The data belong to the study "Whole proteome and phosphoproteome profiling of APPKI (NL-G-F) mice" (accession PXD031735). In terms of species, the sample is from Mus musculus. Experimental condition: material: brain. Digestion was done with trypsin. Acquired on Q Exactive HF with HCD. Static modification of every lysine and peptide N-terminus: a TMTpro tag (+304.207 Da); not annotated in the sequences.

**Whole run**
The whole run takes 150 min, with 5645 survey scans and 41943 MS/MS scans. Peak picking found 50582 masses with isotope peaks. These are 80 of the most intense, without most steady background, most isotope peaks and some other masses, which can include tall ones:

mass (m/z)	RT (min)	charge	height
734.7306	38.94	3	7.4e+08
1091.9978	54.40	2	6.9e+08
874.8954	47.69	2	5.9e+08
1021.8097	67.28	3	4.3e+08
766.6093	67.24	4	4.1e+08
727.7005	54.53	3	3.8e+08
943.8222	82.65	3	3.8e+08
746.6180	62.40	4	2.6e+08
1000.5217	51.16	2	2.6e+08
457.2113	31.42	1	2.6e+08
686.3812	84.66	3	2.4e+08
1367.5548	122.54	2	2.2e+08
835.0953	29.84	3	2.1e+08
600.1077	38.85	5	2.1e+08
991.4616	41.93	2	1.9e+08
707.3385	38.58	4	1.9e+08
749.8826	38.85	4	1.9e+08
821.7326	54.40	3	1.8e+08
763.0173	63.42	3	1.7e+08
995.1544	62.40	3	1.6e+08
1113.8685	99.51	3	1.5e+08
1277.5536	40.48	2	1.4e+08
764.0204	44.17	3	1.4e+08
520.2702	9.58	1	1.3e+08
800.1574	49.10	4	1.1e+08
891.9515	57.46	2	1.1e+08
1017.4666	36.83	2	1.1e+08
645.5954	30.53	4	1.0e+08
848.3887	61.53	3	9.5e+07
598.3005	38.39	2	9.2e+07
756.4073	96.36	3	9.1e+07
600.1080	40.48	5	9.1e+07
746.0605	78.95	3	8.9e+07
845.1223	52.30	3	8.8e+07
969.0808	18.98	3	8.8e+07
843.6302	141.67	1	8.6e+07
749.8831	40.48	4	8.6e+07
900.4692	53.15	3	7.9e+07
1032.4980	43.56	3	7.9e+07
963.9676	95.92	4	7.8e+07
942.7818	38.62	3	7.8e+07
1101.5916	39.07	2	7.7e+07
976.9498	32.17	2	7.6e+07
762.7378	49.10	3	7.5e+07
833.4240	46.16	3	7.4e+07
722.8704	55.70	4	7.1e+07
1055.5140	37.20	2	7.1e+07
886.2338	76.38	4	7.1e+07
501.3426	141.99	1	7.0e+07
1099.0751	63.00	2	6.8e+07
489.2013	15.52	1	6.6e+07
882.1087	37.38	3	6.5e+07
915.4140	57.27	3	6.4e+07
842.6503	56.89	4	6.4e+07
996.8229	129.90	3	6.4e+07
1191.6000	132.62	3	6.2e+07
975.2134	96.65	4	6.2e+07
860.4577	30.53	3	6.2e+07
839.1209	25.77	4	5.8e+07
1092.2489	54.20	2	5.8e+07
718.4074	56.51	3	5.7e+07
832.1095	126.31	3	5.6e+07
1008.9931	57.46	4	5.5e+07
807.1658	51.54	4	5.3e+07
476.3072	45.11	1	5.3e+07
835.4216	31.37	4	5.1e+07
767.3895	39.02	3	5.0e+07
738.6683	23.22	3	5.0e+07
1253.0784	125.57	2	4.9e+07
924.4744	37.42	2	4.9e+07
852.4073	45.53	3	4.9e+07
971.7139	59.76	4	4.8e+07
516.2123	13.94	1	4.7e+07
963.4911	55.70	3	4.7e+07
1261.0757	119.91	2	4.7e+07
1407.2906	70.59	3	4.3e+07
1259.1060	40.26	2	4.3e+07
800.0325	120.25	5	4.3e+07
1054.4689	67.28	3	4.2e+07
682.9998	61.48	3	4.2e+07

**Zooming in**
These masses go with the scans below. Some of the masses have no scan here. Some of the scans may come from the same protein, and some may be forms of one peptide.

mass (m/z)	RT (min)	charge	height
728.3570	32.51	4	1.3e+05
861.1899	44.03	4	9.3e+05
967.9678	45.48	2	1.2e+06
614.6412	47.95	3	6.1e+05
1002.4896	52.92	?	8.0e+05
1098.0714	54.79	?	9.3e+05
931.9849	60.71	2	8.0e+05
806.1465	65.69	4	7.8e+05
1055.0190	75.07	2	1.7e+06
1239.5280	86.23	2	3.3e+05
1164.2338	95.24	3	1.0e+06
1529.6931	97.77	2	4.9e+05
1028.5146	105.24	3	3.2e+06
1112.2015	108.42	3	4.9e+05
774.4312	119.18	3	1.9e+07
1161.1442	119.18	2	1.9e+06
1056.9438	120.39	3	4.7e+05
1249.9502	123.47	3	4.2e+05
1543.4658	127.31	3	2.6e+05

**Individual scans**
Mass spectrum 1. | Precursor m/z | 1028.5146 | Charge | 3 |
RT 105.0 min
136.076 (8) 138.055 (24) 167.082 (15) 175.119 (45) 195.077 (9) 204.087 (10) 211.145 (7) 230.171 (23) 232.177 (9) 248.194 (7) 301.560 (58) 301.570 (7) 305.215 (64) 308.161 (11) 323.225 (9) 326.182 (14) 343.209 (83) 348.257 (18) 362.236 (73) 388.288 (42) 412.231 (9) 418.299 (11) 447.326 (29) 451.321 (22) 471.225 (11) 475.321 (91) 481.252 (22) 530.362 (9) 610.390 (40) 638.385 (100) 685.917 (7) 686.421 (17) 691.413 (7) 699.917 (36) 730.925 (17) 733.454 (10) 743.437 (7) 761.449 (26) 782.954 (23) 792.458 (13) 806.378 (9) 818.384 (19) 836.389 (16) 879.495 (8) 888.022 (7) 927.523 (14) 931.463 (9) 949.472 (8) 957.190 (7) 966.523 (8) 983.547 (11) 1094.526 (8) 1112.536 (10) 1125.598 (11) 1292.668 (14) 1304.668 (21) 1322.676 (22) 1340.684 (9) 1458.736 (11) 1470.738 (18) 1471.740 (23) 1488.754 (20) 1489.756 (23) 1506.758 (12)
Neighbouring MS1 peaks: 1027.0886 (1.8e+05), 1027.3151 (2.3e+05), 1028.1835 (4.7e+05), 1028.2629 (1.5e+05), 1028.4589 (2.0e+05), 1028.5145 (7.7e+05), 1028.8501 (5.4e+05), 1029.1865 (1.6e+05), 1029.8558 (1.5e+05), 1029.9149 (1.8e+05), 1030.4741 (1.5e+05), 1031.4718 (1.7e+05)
Interpreted peaks: {"175.119": "y1 +R", "343.209": "y3 +PA", "362.236": "b1 +G", "475.321": "b2 +L", "638.385": "b3 +Y", "792.458": "b5 +PG", "879.495": "b6 +S", "966.523": "b7 +S", "699.917": "b8^2+ +K", "326.182": "y3-NH3", "412.231": "y4-H3PO4", "836.389": "y8-H3PO4", "949.472": "y9-H3PO4", "1112.536": "y10-H3PO4", "1322.676": "y12-H3PO4", "782.954": "b10-H3PO4^2+", "888.022": "b12-H3PO4^2+", "447.326": "a2", "610.390": "a3", "211.145": "internal PI", "530.362": "internal KP", "761.449": "internal PGSSK", "136.076": "immonium Y", "305.215": "tag ion"}
Potential peptides:
  GLYPGSSKPS(ph)PIYISSYSS(ph)PAR picked at isotope +1, 0.75
  GLYPGSSKPS(ph)PIYIS(ph)SYSSPAR picked at isotope +1, 0.10
  GLYPGSSKPS(ph)PIYISS(ph)YSSPAR picked at isotope +1, 0.05
The fragments leave the site open.
Source protein: Plakophilin-4 (Pkp4, Q68FH0)

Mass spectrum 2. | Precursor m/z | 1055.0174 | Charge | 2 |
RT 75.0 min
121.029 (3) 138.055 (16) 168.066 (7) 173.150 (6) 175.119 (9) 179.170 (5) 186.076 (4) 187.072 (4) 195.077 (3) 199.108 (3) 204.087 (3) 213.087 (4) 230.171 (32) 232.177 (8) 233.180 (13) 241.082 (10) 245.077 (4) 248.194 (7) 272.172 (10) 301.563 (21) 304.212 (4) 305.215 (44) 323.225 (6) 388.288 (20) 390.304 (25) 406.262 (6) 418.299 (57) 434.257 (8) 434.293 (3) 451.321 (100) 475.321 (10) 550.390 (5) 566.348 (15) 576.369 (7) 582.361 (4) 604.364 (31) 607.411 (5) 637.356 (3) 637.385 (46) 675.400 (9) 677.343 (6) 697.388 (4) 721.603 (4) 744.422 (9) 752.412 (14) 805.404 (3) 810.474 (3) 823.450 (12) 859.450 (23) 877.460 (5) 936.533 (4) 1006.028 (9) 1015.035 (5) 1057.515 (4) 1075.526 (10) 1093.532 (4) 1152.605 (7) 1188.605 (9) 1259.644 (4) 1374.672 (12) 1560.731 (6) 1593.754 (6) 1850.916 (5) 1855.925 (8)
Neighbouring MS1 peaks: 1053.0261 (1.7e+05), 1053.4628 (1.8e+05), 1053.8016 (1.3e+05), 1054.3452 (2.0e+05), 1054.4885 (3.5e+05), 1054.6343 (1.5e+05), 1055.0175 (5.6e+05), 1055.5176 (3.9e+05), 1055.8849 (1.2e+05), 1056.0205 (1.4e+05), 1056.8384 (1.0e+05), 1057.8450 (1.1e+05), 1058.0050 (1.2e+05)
Interpreted peaks: {"451.321": "y1 +K", "566.348": "y2 +D", "637.385": "y3 +A", "752.412": "y4 +D", "823.450": "y5 +A", "936.533": "y6 +L", "1152.605": "y8 +SE", "418.299": "b1 +L", "475.321": "b2 +G", "604.364": "b3 +E", "675.400": "b4 +A", "434.293": "y1-NH3", "1593.754": "y13-H3PO4", "744.422": "b5-H3PO4", "859.450": "b6-H3PO4", "1075.526": "b8-H3PO4", "1188.605": "b9-H3PO4", "1259.644": "b10-H3PO4", "1374.672": "b11-H3PO4", "1560.731": "b13-H3PO4", "390.304": "a1", "576.369": "a3", "1006.028": "parent-H3PO4^2+", "187.072": "internal GE", "305.215": "tag ion"}
Potential peptides:
  LGEAS(ph)DSELADADK, 0.80
  LGEASDS(ph)ELADADK, 0.20
The fragments leave the site open.
Source protein: Centrosomal protein of 170 kDa (Cep170, Q6A065)

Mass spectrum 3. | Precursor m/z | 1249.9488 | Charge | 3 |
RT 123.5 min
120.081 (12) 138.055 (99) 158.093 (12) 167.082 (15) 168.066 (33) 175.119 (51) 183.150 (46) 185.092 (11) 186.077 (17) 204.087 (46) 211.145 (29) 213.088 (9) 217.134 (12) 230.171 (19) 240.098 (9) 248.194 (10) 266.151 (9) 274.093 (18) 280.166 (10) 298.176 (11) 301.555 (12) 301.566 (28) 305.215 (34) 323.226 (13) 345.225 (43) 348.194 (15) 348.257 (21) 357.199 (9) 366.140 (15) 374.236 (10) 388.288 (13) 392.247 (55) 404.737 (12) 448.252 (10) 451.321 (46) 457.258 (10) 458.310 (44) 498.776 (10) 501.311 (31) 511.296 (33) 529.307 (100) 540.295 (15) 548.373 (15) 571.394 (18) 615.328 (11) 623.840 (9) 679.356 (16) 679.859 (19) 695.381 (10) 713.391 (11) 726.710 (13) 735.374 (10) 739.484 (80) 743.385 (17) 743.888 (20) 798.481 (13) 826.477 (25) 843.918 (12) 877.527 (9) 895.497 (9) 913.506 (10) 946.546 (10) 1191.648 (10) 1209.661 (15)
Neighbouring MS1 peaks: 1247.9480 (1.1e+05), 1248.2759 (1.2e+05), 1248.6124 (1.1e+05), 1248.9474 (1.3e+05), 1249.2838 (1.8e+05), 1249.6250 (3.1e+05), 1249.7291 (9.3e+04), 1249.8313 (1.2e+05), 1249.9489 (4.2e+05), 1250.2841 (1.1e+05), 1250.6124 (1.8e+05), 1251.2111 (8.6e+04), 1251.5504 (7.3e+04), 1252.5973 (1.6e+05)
Interpreted peaks: {"175.119": "y1 +R", "345.225": "y3 +GI", "458.310": "y4 +L", "571.394": "y5 +L", "739.484": "y7 +PA", "392.247": "b1 +S", "529.307": "b2 +H", "713.391": "b4 +PS", "357.199": "b4^2+", "826.477": "b5 +L", "913.506": "b6 +S", "457.258": "b6^2+", "615.328": "b9^2+ +TTN", "679.356": "b10^2+ +Q", "743.385": "b11^2+ +Q", "158.093": "y1-NH3", "511.296": "b2-H2O", "695.381": "b4-H2O", "348.194": "b4-H2O^2+", "404.737": "b5-H2O^2+", "895.497": "b6-H2O", "448.252": "b6-H2O^2+", "498.776": "b7-H2O^2+", "501.311": "a2", "798.481": "a5", "167.082": "internal PS-H2O", "183.150": "internal PI-CO", "185.092": "internal PS", "211.145": "internal PI", "280.166": "internal PSL-H2O", "298.176": "internal PSL", "305.215": "tag ion", "679.859": "b10^2+ isotope", "743.888": "b11^2+ isotope"}
Potential peptides:
  SHPSLSTTNQQMS(ph)PIIQSVGSTSSS(ph)PALLGIR picked at isotope +2, 0.25
  SHPSLSTTNQQMS(ph)PIIQS(ph)VGSTSSSPALLGIR picked at isotope +2, 0.05
  SHPSLSTTNQQMSPIIQSVGS(ph)TSSS(ph)PALLGIR picked at isotope +2, 0.05
  SHPSLSTTNQQMSPIIQS(ph)VGSTSSS(ph)PALLGIR picked at isotope +2, 0.05
The fragments leave the site open.
Source protein: Plakophilin-4 (Pkp4, Q68FH0), if the peptide is right

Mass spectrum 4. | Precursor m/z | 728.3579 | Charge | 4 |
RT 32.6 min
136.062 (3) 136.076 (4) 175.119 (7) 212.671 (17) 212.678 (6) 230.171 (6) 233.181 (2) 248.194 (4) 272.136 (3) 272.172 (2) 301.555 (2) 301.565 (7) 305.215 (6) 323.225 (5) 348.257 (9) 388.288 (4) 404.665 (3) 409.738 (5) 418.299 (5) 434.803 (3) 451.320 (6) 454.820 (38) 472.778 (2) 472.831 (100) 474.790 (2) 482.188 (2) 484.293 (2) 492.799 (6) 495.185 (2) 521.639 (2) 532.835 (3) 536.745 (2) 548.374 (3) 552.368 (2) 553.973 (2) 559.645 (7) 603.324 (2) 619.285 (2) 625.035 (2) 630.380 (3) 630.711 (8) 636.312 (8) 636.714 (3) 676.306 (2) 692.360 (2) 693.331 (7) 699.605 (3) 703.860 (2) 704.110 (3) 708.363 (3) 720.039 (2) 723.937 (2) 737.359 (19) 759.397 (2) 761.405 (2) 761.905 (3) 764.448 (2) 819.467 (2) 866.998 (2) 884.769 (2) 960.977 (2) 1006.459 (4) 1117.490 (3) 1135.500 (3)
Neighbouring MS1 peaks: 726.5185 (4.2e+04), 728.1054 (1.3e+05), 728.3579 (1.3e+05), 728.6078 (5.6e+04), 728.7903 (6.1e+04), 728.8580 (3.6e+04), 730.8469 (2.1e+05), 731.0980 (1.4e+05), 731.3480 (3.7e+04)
Interpreted peaks: {"175.119": "y1 +R", "636.312": "y5", "737.359": "y6 +T", "1006.459": "y9 +GPD", "1135.500": "y10 +E", "418.299": "b1 +L", "409.738": "b4^2+ +RED", "272.136": "y2-NH3", "619.285": "y5-NH3", "1117.490": "y10-H2O", "136.076": "immonium Y", "305.215": "tag ion"}
Potential peptides:
  LREDNNKT(ph)DEGPDTPSYNR picked at isotope +1, 0.85
Source protein: Centrosomal protein of 170 kDa (Cep170, Q6A065)

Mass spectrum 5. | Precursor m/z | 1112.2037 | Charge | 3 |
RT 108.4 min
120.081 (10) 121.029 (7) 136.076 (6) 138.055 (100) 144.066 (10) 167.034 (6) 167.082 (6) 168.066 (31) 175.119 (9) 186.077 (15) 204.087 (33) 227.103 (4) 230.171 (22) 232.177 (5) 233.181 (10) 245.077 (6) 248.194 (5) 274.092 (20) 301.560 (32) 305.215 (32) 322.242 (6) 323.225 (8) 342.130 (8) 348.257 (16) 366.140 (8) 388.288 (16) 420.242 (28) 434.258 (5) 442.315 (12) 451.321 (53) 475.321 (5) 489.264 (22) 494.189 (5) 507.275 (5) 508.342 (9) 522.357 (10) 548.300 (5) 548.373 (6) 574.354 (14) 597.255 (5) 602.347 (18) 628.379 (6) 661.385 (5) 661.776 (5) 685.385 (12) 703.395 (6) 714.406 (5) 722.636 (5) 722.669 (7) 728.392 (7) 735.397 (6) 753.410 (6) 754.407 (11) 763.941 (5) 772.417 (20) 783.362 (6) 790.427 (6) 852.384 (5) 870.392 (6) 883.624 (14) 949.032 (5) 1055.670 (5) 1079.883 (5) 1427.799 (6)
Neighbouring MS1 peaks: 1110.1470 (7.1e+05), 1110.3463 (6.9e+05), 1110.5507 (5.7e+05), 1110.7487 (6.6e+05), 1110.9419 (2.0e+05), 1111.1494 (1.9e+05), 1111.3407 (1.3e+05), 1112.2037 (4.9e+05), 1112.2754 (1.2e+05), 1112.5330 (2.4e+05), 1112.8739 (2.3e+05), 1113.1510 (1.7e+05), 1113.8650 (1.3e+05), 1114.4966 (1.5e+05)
Interpreted peaks: {"451.321": "y1 +K", "883.624": "y2 +K", "442.315": "y2^2+", "1055.670": "y4 +GD", "628.379": "y6^2+ +EA", "1427.799": "y8 +GD", "714.406": "y8^2+", "763.941": "y9^2+ +V", "949.032": "y13^2+", "420.242": "b1 +D", "489.264": "b2-H3PO4", "602.347": "b3-H3PO4", "703.395": "b4-H3PO4", "783.362": "b4-H2O", "870.392": "b5-H3PO4", "342.130": "internal PED", "305.215": "tag ion"}
Potential peptides:
  DS(ph)LTS(ph)PEDELGAEVGDEAGDKK, 0.80
  DSLT(ph)S(ph)PEDELGAEVGDEAGDKK, 0.15
The fragments leave the site open.
Source protein: Protein FAM171A2 (Fam171a2, A2A699)

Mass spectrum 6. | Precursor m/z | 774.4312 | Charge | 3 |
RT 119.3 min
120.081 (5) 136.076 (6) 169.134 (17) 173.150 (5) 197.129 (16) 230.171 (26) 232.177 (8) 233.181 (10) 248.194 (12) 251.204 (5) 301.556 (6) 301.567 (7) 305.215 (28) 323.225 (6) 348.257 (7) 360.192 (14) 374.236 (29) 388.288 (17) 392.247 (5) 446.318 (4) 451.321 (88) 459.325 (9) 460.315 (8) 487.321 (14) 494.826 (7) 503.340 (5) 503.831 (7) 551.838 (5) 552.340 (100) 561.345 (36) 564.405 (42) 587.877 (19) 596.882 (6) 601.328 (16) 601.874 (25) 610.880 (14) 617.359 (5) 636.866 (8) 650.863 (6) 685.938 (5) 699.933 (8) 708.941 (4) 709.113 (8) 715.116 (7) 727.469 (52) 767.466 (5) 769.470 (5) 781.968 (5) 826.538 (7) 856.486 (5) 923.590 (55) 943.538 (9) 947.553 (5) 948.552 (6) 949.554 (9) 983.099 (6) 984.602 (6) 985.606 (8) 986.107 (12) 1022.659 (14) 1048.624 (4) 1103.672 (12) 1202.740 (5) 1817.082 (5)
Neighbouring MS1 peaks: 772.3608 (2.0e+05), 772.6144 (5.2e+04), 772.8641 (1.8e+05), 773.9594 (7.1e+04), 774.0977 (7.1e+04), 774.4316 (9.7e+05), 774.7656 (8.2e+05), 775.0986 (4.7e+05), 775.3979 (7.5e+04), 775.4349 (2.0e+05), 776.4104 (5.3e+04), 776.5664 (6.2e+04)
Interpreted peaks: {"451.321": "y1 +K", "564.405": "y2 +L", "727.469": "y3 +Y", "826.538": "y4 +V", "923.590": "y5 +P", "1022.659": "y6 +V", "617.359": "y10^3+", "487.321": "b2-H3PO4", "460.315": "b3-H3PO4^2+", "601.328": "b5-H3PO4^2+", "650.863": "b6-H3PO4^2+", "360.192": "internal PVY", "136.076": "immonium Y", "305.215": "tag ion"}
Potential peptides:
  S(ph)IKS(ph)DVPVYLK, 0.99
Source protein: Centrosomal protein of 170 kDa (Cep170, Q6A065)

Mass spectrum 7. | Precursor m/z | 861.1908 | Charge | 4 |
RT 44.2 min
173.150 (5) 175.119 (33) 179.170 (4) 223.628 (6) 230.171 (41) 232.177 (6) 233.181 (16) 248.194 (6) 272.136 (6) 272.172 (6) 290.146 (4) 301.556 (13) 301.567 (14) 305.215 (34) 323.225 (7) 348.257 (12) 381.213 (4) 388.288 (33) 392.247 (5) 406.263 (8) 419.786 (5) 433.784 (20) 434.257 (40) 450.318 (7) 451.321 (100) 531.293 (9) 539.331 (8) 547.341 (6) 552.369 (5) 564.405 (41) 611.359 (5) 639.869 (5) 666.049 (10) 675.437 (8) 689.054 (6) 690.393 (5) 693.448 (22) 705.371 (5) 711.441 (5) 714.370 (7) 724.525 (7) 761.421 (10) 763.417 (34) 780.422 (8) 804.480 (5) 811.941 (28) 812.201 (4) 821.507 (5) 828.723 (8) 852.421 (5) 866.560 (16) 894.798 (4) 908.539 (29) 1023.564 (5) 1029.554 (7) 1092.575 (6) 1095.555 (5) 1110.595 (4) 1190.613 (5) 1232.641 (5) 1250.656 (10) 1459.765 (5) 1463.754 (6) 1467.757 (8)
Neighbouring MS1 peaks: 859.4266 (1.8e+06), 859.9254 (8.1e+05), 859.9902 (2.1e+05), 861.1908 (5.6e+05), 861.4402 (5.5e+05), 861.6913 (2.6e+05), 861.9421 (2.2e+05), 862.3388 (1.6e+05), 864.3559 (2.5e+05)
Interpreted peaks: {"451.321": "y1 +K", "564.405": "y2 +I", "693.448": "y3 +E", "821.507": "y4 +Q", "908.539": "y5 +S", "1023.564": "y6 +D", "1110.595": "y7 +S", "434.257": "b1 +E", "866.560": "b2 +K", "433.784": "b2^2+", "539.331": "b4^2+ +PN", "611.359": "b6^2+ +SG", "639.869": "b7^2+ +G", "690.393": "b8^2+ +T", "675.437": "y3-H2O", "804.480": "y4-NH3", "1250.656": "y9-H3PO4", "406.263": "a1", "305.215": "tag ion"}
Potential peptides:
  EKPNSGGTKS(ph)DS(ph)ASDSQEIK, 0.60
  EKPNSGGTKS(ph)DSAS(ph)DSQEIK, 0.20
  EKPNSGGT(ph)KSDS(ph)ASDSQEIK, 0.10
The fragments leave the site open.
Source protein: Glycylpeptide N-tetradecanoyltransferase 2 (Nmt2, O70311)

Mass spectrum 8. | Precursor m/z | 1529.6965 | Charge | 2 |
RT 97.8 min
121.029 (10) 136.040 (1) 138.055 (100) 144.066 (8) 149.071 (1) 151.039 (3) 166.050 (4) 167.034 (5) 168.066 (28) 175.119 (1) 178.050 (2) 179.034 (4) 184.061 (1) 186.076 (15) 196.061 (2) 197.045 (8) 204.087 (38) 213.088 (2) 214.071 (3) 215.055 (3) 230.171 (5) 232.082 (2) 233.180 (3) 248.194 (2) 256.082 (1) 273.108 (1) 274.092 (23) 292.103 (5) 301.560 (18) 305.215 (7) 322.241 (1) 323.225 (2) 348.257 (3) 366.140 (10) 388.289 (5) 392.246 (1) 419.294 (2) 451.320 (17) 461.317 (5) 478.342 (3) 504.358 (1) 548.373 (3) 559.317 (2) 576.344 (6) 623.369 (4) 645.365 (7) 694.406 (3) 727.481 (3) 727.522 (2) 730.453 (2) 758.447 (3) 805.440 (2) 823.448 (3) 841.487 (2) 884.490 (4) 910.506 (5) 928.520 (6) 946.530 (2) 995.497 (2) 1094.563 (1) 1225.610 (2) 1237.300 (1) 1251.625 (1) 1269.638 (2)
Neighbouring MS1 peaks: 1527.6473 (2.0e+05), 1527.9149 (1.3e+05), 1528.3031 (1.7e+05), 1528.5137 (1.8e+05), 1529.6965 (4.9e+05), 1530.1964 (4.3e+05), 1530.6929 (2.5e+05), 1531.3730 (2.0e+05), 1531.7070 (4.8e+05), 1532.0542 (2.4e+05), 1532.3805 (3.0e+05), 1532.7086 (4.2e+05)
Interpreted peaks: {"451.320": "y1 +K", "623.369": "y3 +GD", "694.406": "y4 +A", "823.448": "y5 +E", "995.497": "y7 +GD", "1094.563": "y8 +V", "461.317": "b1 +R", "576.344": "b2 +D", "805.440": "y5-H2O", "559.317": "b2-NH3", "645.365": "b3-H3PO4", "758.447": "b4-H3PO4", "305.215": "tag ion"}
Potential peptides:
  RDS(ph)LTS(ph)PEDELGAEVGDEAGDK, 0.60
  RDS(ph)LT(ph)SPEDELGAEVGDEAGDK, 0.20
  RDSLT(ph)S(ph)PEDELGAEVGDEAGDK, 0.10
The fragments leave the site open.
Source protein: Protein FAM171A2 (Fam171a2, A2A699)

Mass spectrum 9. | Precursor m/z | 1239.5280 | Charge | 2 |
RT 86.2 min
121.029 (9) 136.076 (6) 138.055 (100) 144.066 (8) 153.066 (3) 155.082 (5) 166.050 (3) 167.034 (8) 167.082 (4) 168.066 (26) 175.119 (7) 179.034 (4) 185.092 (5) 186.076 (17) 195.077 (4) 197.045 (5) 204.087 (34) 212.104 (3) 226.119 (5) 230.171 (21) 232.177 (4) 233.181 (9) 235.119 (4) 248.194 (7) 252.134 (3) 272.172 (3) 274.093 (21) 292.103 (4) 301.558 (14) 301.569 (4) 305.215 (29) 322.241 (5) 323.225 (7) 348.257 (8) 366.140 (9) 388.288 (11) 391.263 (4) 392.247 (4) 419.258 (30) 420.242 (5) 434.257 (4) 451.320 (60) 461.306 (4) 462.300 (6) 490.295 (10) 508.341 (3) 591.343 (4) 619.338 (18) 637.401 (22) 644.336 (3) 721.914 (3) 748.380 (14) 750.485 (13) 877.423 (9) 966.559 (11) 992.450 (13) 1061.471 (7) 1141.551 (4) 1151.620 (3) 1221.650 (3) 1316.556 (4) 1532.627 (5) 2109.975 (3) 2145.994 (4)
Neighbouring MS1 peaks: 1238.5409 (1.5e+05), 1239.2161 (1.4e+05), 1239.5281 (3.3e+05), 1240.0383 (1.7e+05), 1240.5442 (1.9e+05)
Interpreted peaks: {"451.320": "y1 +K", "637.401": "y2 +W", "750.485": "y3 +L", "966.559": "y5 +SE", "419.258": "b1 +N", "490.295": "b2 +A", "619.338": "b3 +E", "748.380": "b4 +E", "877.423": "b5 +E", "992.450": "b6 +D", "1221.650": "y8-H3PO4", "1061.471": "b7-H3PO4", "391.263": "a1", "462.300": "a2", "591.343": "a3", "305.215": "tag ion"}
Potential peptides:
  NAEEEDS(ph)AS(ph)DSELWK, 0.90
Source protein: Protein FRA10AC1 homolog (Fra10ac1, Q8BP78)

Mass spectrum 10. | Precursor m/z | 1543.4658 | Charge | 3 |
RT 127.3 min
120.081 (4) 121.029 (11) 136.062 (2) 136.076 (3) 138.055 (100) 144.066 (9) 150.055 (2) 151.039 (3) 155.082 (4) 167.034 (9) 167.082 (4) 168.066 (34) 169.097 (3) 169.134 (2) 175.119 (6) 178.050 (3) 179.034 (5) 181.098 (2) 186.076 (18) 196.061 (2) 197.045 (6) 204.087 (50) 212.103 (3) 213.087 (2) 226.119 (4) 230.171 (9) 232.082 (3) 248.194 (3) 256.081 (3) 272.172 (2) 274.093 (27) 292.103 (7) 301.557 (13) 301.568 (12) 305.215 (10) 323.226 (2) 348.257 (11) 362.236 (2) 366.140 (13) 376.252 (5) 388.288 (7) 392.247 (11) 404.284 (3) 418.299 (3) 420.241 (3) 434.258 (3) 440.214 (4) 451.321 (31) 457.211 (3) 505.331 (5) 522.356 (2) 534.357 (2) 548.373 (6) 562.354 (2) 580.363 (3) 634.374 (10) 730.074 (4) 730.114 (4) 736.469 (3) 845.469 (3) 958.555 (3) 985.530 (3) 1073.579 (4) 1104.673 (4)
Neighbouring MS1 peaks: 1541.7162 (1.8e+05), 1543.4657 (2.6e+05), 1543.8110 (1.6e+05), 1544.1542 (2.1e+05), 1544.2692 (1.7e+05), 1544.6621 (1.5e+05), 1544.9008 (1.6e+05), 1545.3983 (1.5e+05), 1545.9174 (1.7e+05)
Interpreted peaks: {"451.321": "y1 +K", "736.469": "y3 +WV", "1104.673": "y7", "392.247": "b1 +S", "505.331": "b2 +I", "634.374": "b3 +E", "845.469": "b6 +PGG", "958.555": "b7 +I", "1073.579": "b8 +D", "305.215": "tag ion"}
Potential peptides:
  SIEPGGIDITLSSSLPQAGDS(ph)PPEDNKEPGTLWVK picked at isotope +1, 0.25
  SIEPGGIDIT(ph)LSSSLPQAGDSPPEDN(deam)KEPGTLWVK, 0.25
  SIEPGGIDIT(ph)LSSSLPQAGDSPPEDNKEPGTLWVK picked at isotope +1, 0.10
  SIEPGGIDIT(ph)LSSSLPQ(deam)AGDSPPEDNKEPGTLWVK, 0.10
Source protein: Nuclear receptor coactivator 7 (Ncoa7, Q6DFV7), if the peptide is right

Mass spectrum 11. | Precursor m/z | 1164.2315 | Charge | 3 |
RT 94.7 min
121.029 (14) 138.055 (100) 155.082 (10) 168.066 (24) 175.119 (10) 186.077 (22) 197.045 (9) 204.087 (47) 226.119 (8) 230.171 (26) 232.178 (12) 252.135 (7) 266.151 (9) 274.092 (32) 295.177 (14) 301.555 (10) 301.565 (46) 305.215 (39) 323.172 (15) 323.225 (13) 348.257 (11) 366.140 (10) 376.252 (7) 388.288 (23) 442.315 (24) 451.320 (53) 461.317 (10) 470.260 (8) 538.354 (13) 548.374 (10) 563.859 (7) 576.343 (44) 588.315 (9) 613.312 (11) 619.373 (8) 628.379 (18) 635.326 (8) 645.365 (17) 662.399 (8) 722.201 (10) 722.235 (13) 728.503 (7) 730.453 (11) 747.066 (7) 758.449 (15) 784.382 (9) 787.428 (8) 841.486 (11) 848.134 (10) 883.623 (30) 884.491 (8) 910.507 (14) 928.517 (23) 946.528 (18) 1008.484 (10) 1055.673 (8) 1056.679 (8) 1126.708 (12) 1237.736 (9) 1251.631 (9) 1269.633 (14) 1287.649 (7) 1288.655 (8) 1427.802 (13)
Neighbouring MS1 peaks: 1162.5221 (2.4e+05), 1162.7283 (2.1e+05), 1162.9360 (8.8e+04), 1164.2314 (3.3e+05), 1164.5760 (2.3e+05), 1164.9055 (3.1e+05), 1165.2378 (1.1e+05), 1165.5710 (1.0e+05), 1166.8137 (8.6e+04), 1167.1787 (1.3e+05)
Interpreted peaks: {"451.320": "y1 +K", "883.623": "y2 +K", "442.315": "y2^2+", "1055.673": "y4 +GD", "1126.708": "y5 +A", "563.859": "y5^2+", "628.379": "y6^2+ +E", "1427.802": "y8 +GD", "461.317": "b1 +R", "576.343": "b2 +D", "1237.736": "y6-H2O", "619.373": "y6-H2O^2+", "645.365": "b3-H3PO4", "758.449": "b4-H3PO4", "305.215": "tag ion", "1056.679": "y4 isotope"}
Potential peptides:
  RDS(ph)LTS(ph)PEDELGAEVGDEAGDKK, 0.55
  RDSLT(ph)S(ph)PEDELGAEVGDEAGDKK, 0.20
  RDS(ph)LT(ph)SPEDELGAEVGDEAGDKK, 0.10
The fragments leave the site open.
Source protein: Protein FAM171A2 (Fam171a2, A2A699)

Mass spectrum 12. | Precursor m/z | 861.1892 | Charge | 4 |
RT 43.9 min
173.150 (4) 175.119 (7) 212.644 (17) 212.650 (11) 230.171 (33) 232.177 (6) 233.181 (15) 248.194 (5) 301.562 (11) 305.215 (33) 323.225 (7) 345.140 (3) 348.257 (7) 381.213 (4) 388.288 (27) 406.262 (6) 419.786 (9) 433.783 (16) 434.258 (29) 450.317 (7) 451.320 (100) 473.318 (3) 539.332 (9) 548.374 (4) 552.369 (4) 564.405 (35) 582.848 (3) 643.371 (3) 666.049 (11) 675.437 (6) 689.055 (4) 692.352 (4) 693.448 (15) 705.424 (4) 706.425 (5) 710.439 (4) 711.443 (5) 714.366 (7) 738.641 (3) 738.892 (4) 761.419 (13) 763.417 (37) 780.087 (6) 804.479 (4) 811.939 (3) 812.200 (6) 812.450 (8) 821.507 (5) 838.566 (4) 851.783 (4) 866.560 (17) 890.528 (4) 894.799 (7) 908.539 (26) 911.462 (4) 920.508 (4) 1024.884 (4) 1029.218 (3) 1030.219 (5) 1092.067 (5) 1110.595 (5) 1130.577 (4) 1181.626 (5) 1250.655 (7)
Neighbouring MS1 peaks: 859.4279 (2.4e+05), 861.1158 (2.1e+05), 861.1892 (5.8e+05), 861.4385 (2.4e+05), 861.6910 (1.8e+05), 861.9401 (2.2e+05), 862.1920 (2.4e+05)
Interpreted peaks: {"451.320": "y1 +K", "564.405": "y2 +I", "693.448": "y3 +E", "821.507": "y4 +Q", "908.539": "y5 +S", "1110.595": "y7 +SD", "1181.626": "y8 +A", "434.258": "b1 +E", "866.560": "b2 +K", "433.783": "b2^2+", "539.332": "b4^2+ +PN", "582.848": "b5^2+ +S", "675.437": "y3-H2O", "804.479": "y4-NH3", "890.528": "y5-H2O", "1250.655": "y9-H3PO4", "406.262": "a1", "838.566": "a2", "345.140": "internal SQE", "305.215": "tag ion"}
Potential peptides:
  EKPNSGGTKS(ph)DS(ph)ASDSQEIK, 0.45
  EKPNSGGT(ph)KSDS(ph)ASDSQEIK, 0.25
  EKPNSGGT(ph)KS(ph)DSASDSQEIK, 0.10
  EKPNS(ph)GGTKSDS(ph)ASDSQEIK, 0.05
The fragments leave the site open.
Source protein: Glycylpeptide N-tetradecanoyltransferase 2 (Nmt2, O70311)

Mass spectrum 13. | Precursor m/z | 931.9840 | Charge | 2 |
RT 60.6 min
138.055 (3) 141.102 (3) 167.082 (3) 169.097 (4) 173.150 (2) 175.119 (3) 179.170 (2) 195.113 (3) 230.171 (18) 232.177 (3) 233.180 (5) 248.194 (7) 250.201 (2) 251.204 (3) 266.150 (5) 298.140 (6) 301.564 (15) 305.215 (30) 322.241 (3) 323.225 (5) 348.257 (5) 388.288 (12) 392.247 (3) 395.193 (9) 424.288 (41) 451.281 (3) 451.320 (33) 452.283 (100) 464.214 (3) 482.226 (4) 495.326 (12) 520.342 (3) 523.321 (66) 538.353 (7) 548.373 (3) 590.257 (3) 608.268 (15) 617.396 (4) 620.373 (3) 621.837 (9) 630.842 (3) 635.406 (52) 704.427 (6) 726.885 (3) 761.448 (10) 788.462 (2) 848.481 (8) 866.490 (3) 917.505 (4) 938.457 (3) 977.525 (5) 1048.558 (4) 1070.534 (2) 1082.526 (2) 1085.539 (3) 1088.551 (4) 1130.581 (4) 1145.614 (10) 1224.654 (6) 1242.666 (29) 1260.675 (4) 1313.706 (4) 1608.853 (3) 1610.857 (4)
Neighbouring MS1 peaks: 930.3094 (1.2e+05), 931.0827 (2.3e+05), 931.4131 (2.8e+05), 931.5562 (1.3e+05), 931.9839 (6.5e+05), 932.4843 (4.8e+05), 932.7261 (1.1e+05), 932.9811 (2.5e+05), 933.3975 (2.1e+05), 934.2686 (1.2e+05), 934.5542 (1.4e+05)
Interpreted peaks: {"451.320": "y1 +K", "538.353": "y2 +S", "635.406": "y3 +P", "452.283": "b1 +F", "523.321": "b2 +A", "620.373": "b3 +P", "788.462": "b5 +PA", "917.505": "b6 +E", "520.342": "y2-H2O", "617.396": "y3-H2O", "704.427": "y4-H3PO4", "761.448": "y5-H3PO4", "848.481": "y6-H3PO4", "977.525": "y7-H3PO4", "1048.558": "y8-H3PO4", "1145.614": "y9-H3PO4", "1242.666": "y10-H3PO4", "621.837": "y10-H3PO4^2+", "1313.706": "y11-H3PO4", "1130.581": "b9-H3PO4", "424.288": "a1", "495.326": "a2", "141.102": "internal AP-CO", "169.097": "internal AP", "195.113": "internal PP", "266.150": "internal APP", "298.140": "internal PAE", "395.193": "internal PPAE", "482.226": "internal PPAES", "305.215": "tag ion"}
Potential peptides:
  FAPPAESGS(ph)PSK, 0.98
Source protein: Ras association (RalGDS/AF-6) and pleckstrin homology domains 1 (Raph1, F2Z3U3)

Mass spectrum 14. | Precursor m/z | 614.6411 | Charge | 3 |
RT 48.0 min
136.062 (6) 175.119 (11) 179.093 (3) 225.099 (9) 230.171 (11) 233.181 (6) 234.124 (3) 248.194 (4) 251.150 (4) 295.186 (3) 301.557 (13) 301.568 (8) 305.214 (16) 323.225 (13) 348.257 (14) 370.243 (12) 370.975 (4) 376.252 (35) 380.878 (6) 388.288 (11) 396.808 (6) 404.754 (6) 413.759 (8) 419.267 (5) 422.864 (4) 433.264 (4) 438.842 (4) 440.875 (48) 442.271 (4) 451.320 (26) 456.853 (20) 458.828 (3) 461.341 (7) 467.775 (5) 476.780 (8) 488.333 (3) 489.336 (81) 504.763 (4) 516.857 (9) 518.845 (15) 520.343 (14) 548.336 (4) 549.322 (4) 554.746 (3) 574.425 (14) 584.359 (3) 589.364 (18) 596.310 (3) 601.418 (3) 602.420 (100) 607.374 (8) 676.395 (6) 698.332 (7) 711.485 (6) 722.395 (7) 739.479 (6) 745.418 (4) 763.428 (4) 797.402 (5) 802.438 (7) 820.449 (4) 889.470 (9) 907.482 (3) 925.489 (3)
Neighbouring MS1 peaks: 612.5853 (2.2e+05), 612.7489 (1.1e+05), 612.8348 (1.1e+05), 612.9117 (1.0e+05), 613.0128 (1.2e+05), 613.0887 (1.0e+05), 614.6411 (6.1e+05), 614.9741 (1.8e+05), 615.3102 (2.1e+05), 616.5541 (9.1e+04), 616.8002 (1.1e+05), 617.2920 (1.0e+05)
Interpreted peaks: {"451.320": "y1 +K", "376.252": "b1 +A", "489.336": "b2 +L", "602.420": "b3 +L", "739.479": "b4 +H", "370.243": "b4^2+", "520.343": "y2-H3PO4", "607.374": "y3-H3PO4", "404.754": "b5-H3PO4^2+", "433.264": "b6-H3PO4^2+", "476.780": "b7-H3PO4^2+", "348.257": "a1", "461.341": "a2", "574.425": "a3", "711.485": "a4", "251.150": "internal LH", "305.214": "tag ion"}
Potential peptides:
  ALLHS(ph)GSSSS(ph)K, 0.65
  ALLHSGS(ph)SSS(ph)K, 0.25
The fragments leave the site open.
Source protein: Centrosomal protein of 170 kDa (Cep170, Q6A065)

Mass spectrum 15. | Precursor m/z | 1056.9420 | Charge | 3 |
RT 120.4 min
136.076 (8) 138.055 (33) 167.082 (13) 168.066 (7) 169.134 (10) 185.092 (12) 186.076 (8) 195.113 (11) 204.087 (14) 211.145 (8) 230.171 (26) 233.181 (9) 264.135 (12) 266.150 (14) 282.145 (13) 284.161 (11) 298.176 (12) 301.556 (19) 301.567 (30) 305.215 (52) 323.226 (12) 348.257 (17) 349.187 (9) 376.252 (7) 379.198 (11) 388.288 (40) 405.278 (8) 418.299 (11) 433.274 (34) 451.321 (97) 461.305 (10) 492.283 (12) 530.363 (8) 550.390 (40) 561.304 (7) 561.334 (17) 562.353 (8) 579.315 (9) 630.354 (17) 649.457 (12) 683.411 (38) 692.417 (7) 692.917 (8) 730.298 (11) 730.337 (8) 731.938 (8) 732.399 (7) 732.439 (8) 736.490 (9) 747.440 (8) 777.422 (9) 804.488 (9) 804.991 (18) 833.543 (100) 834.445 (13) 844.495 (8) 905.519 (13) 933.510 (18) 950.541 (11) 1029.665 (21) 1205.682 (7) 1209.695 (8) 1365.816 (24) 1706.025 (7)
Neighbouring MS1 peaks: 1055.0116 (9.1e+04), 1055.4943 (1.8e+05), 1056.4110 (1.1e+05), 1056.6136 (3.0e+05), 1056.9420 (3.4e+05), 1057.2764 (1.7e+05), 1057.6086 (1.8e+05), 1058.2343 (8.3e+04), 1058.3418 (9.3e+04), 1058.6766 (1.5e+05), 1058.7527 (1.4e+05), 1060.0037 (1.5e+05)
Interpreted peaks: {"451.321": "y1 +K", "550.390": "y2 +V", "649.457": "y3 +V", "736.490": "y4 +S", "833.543": "y5 +P", "1029.665": "y7 +PV", "804.488": "y13^2+", "433.274": "b1 +Q", "561.334": "b2 +Q", "732.399": "b7^2+", "844.495": "y14-NH3^2+", "630.354": "b3-H3PO4", "777.422": "b4-H3PO4", "834.445": "b5-H3PO4", "933.510": "b6-H3PO4", "1365.816": "b7-H3PO4", "683.411": "b7-H3PO4^2+", "731.938": "b8-H3PO4^2+", "405.278": "a1", "167.082": "internal PS-H2O", "185.092": "internal PS", "195.113": "internal PP", "211.145": "internal PL", "264.135": "internal PPS-H2O", "266.150": "internal SPV-H2O", "282.145": "internal PPS", "284.161": "internal SPV", "298.176": "internal SPL", "379.198": "internal PPPS", "492.283": "internal PPSPL", "530.363": "internal KP", "579.315": "internal PPSPLS", "305.215": "tag ion", "732.439": "b8-H3PO4^2+ isotope", "804.991": "y13^2+ isotope"}
Potential peptides:
  QQS(ph)FGVKPPPSPLSPVPSVVK picked at isotope +1, 0.99
Source protein: Ras association (RalGDS/AF-6) and pleckstrin homology domains 1 (Raph1, F2Z3U3)

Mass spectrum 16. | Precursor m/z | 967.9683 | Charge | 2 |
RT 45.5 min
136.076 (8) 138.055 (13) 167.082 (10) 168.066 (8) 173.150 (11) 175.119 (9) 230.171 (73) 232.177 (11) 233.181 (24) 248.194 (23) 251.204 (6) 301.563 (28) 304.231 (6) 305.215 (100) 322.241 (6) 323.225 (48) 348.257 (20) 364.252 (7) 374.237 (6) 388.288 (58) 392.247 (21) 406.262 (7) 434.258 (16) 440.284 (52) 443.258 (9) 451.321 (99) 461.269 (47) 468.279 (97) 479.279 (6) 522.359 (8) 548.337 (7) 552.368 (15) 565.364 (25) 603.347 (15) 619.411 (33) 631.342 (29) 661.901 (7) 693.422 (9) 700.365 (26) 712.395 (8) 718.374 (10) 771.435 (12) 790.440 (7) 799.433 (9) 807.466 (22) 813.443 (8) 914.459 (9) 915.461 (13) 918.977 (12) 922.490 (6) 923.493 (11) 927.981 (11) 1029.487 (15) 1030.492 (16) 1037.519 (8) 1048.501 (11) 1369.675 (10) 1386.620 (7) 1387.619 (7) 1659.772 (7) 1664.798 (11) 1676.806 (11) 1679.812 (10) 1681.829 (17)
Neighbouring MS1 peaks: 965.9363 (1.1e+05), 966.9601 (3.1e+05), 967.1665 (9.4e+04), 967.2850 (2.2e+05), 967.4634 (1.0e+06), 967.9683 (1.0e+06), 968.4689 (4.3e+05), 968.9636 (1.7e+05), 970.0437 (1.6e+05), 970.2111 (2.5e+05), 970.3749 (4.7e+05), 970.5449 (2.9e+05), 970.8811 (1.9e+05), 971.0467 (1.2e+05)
Interpreted peaks: {"451.321": "y1 +K", "565.364": "y2 +N", "693.422": "y3 +Q", "807.466": "y4 +N", "922.490": "y5 +D", "1037.519": "y6 +D", "468.279": "b1 +Y", "631.342": "b2 +Y", "548.337": "y2-NH3", "790.440": "y4-NH3", "700.365": "b3-H3PO4", "799.433": "b4-H3PO4", "914.459": "b5-H3PO4", "1029.487": "b6-H3PO4", "440.284": "a1", "603.347": "a2", "136.076": "immonium Y", "305.215": "tag ion", "915.461": "b5-H3PO4 isotope", "923.493": "y5 isotope", "1030.492": "b6-H3PO4 isotope"}
Potential peptides:
  YYS(ph)VDDNQNK picked at isotope +1, 0.99
Source protein: Nuclear receptor coactivator 7 (Ncoa7, Q6DFV7)

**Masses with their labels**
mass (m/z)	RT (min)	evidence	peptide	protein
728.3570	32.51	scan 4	LREDNNKT(ph)DEGPDTPSYNR picked at isotope +1	Cep170
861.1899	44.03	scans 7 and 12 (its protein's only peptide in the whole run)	EKPNSGGTKS(ph)DS(ph)ASDSQEIK (site uncertain)	Nmt2 (rests on one peptide)
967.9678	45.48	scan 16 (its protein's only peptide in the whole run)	YYS(ph)VDDNQNK picked at isotope +1	Ncoa7 (rests on one peptide)
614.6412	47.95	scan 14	ALLHS(ph)GSSSS(ph)K (site uncertain)	Cep170
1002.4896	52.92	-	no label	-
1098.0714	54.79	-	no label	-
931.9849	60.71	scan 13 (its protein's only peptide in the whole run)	FAPPAESGS(ph)PSK	Raph1 (rests on one peptide)
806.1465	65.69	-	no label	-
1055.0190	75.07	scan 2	LGEAS(ph)DSELADADK (site uncertain)	Cep170
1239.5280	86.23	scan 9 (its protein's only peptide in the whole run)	NAEEEDS(ph)AS(ph)DSELWK	Fra10ac1 (rests on one peptide)
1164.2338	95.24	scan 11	RDS(ph)LTS(ph)PEDELGAEVGDEAGDKK (site uncertain)	Fam171a2
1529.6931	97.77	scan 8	RDS(ph)LTS(ph)PEDELGAEVGDEAGDK (site uncertain)	Fam171a2
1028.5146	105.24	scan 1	GLYPGSSKPS(ph)PIYISSYSS(ph)PAR picked at isotope +1 (site uncertain)	Pkp4
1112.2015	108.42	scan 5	DS(ph)LTS(ph)PEDELGAEVGDEAGDKK (site uncertain)	Fam171a2
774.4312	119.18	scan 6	S(ph)IKS(ph)DVPVYLK	Cep170
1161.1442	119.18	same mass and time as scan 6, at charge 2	S(ph)IKS(ph)DVPVYLK	Cep170
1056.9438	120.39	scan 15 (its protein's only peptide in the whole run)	QQS(ph)FGVKPPPSPLSPVPSVVK picked at isotope +1	Raph1 (rests on one peptide)
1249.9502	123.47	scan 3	SHPSLSTTNQQMS(ph)PIIQSVGSTSSS(ph)PALLGIR picked at isotope +2 (only a guess)	Pkp4, if the peptide is right
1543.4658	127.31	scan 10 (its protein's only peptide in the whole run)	SIEPGGIDITLSSSLPQAGDS(ph)PPEDNKEPGTLWVK picked at isotope +1 (only a guess)	Ncoa7, if the peptide is right (rests on one peptide)

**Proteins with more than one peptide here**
- Scans 2, 4, 6 and 14: 4 peptides of Centrosomal protein of 170 kDa (Cep170, Q6A065). These scans cover residues 355-365, 711-721, 899-917 and 1098-1111 of its 1588 residues.
- Scans 5, 8 and 11: 3 peptides of Protein FAM171A2 (Fam171a2, A2A699). These scans cover residues 783-805 of its 822 residues.
- Scans 13 and 15: 2 peptides of Ras association (RalGDS/AF-6) and pleckstrin homology domains 1 (Raph1, F2Z3U3). These scans cover residues 848-868 and 1019-1030 of its 1266 residues.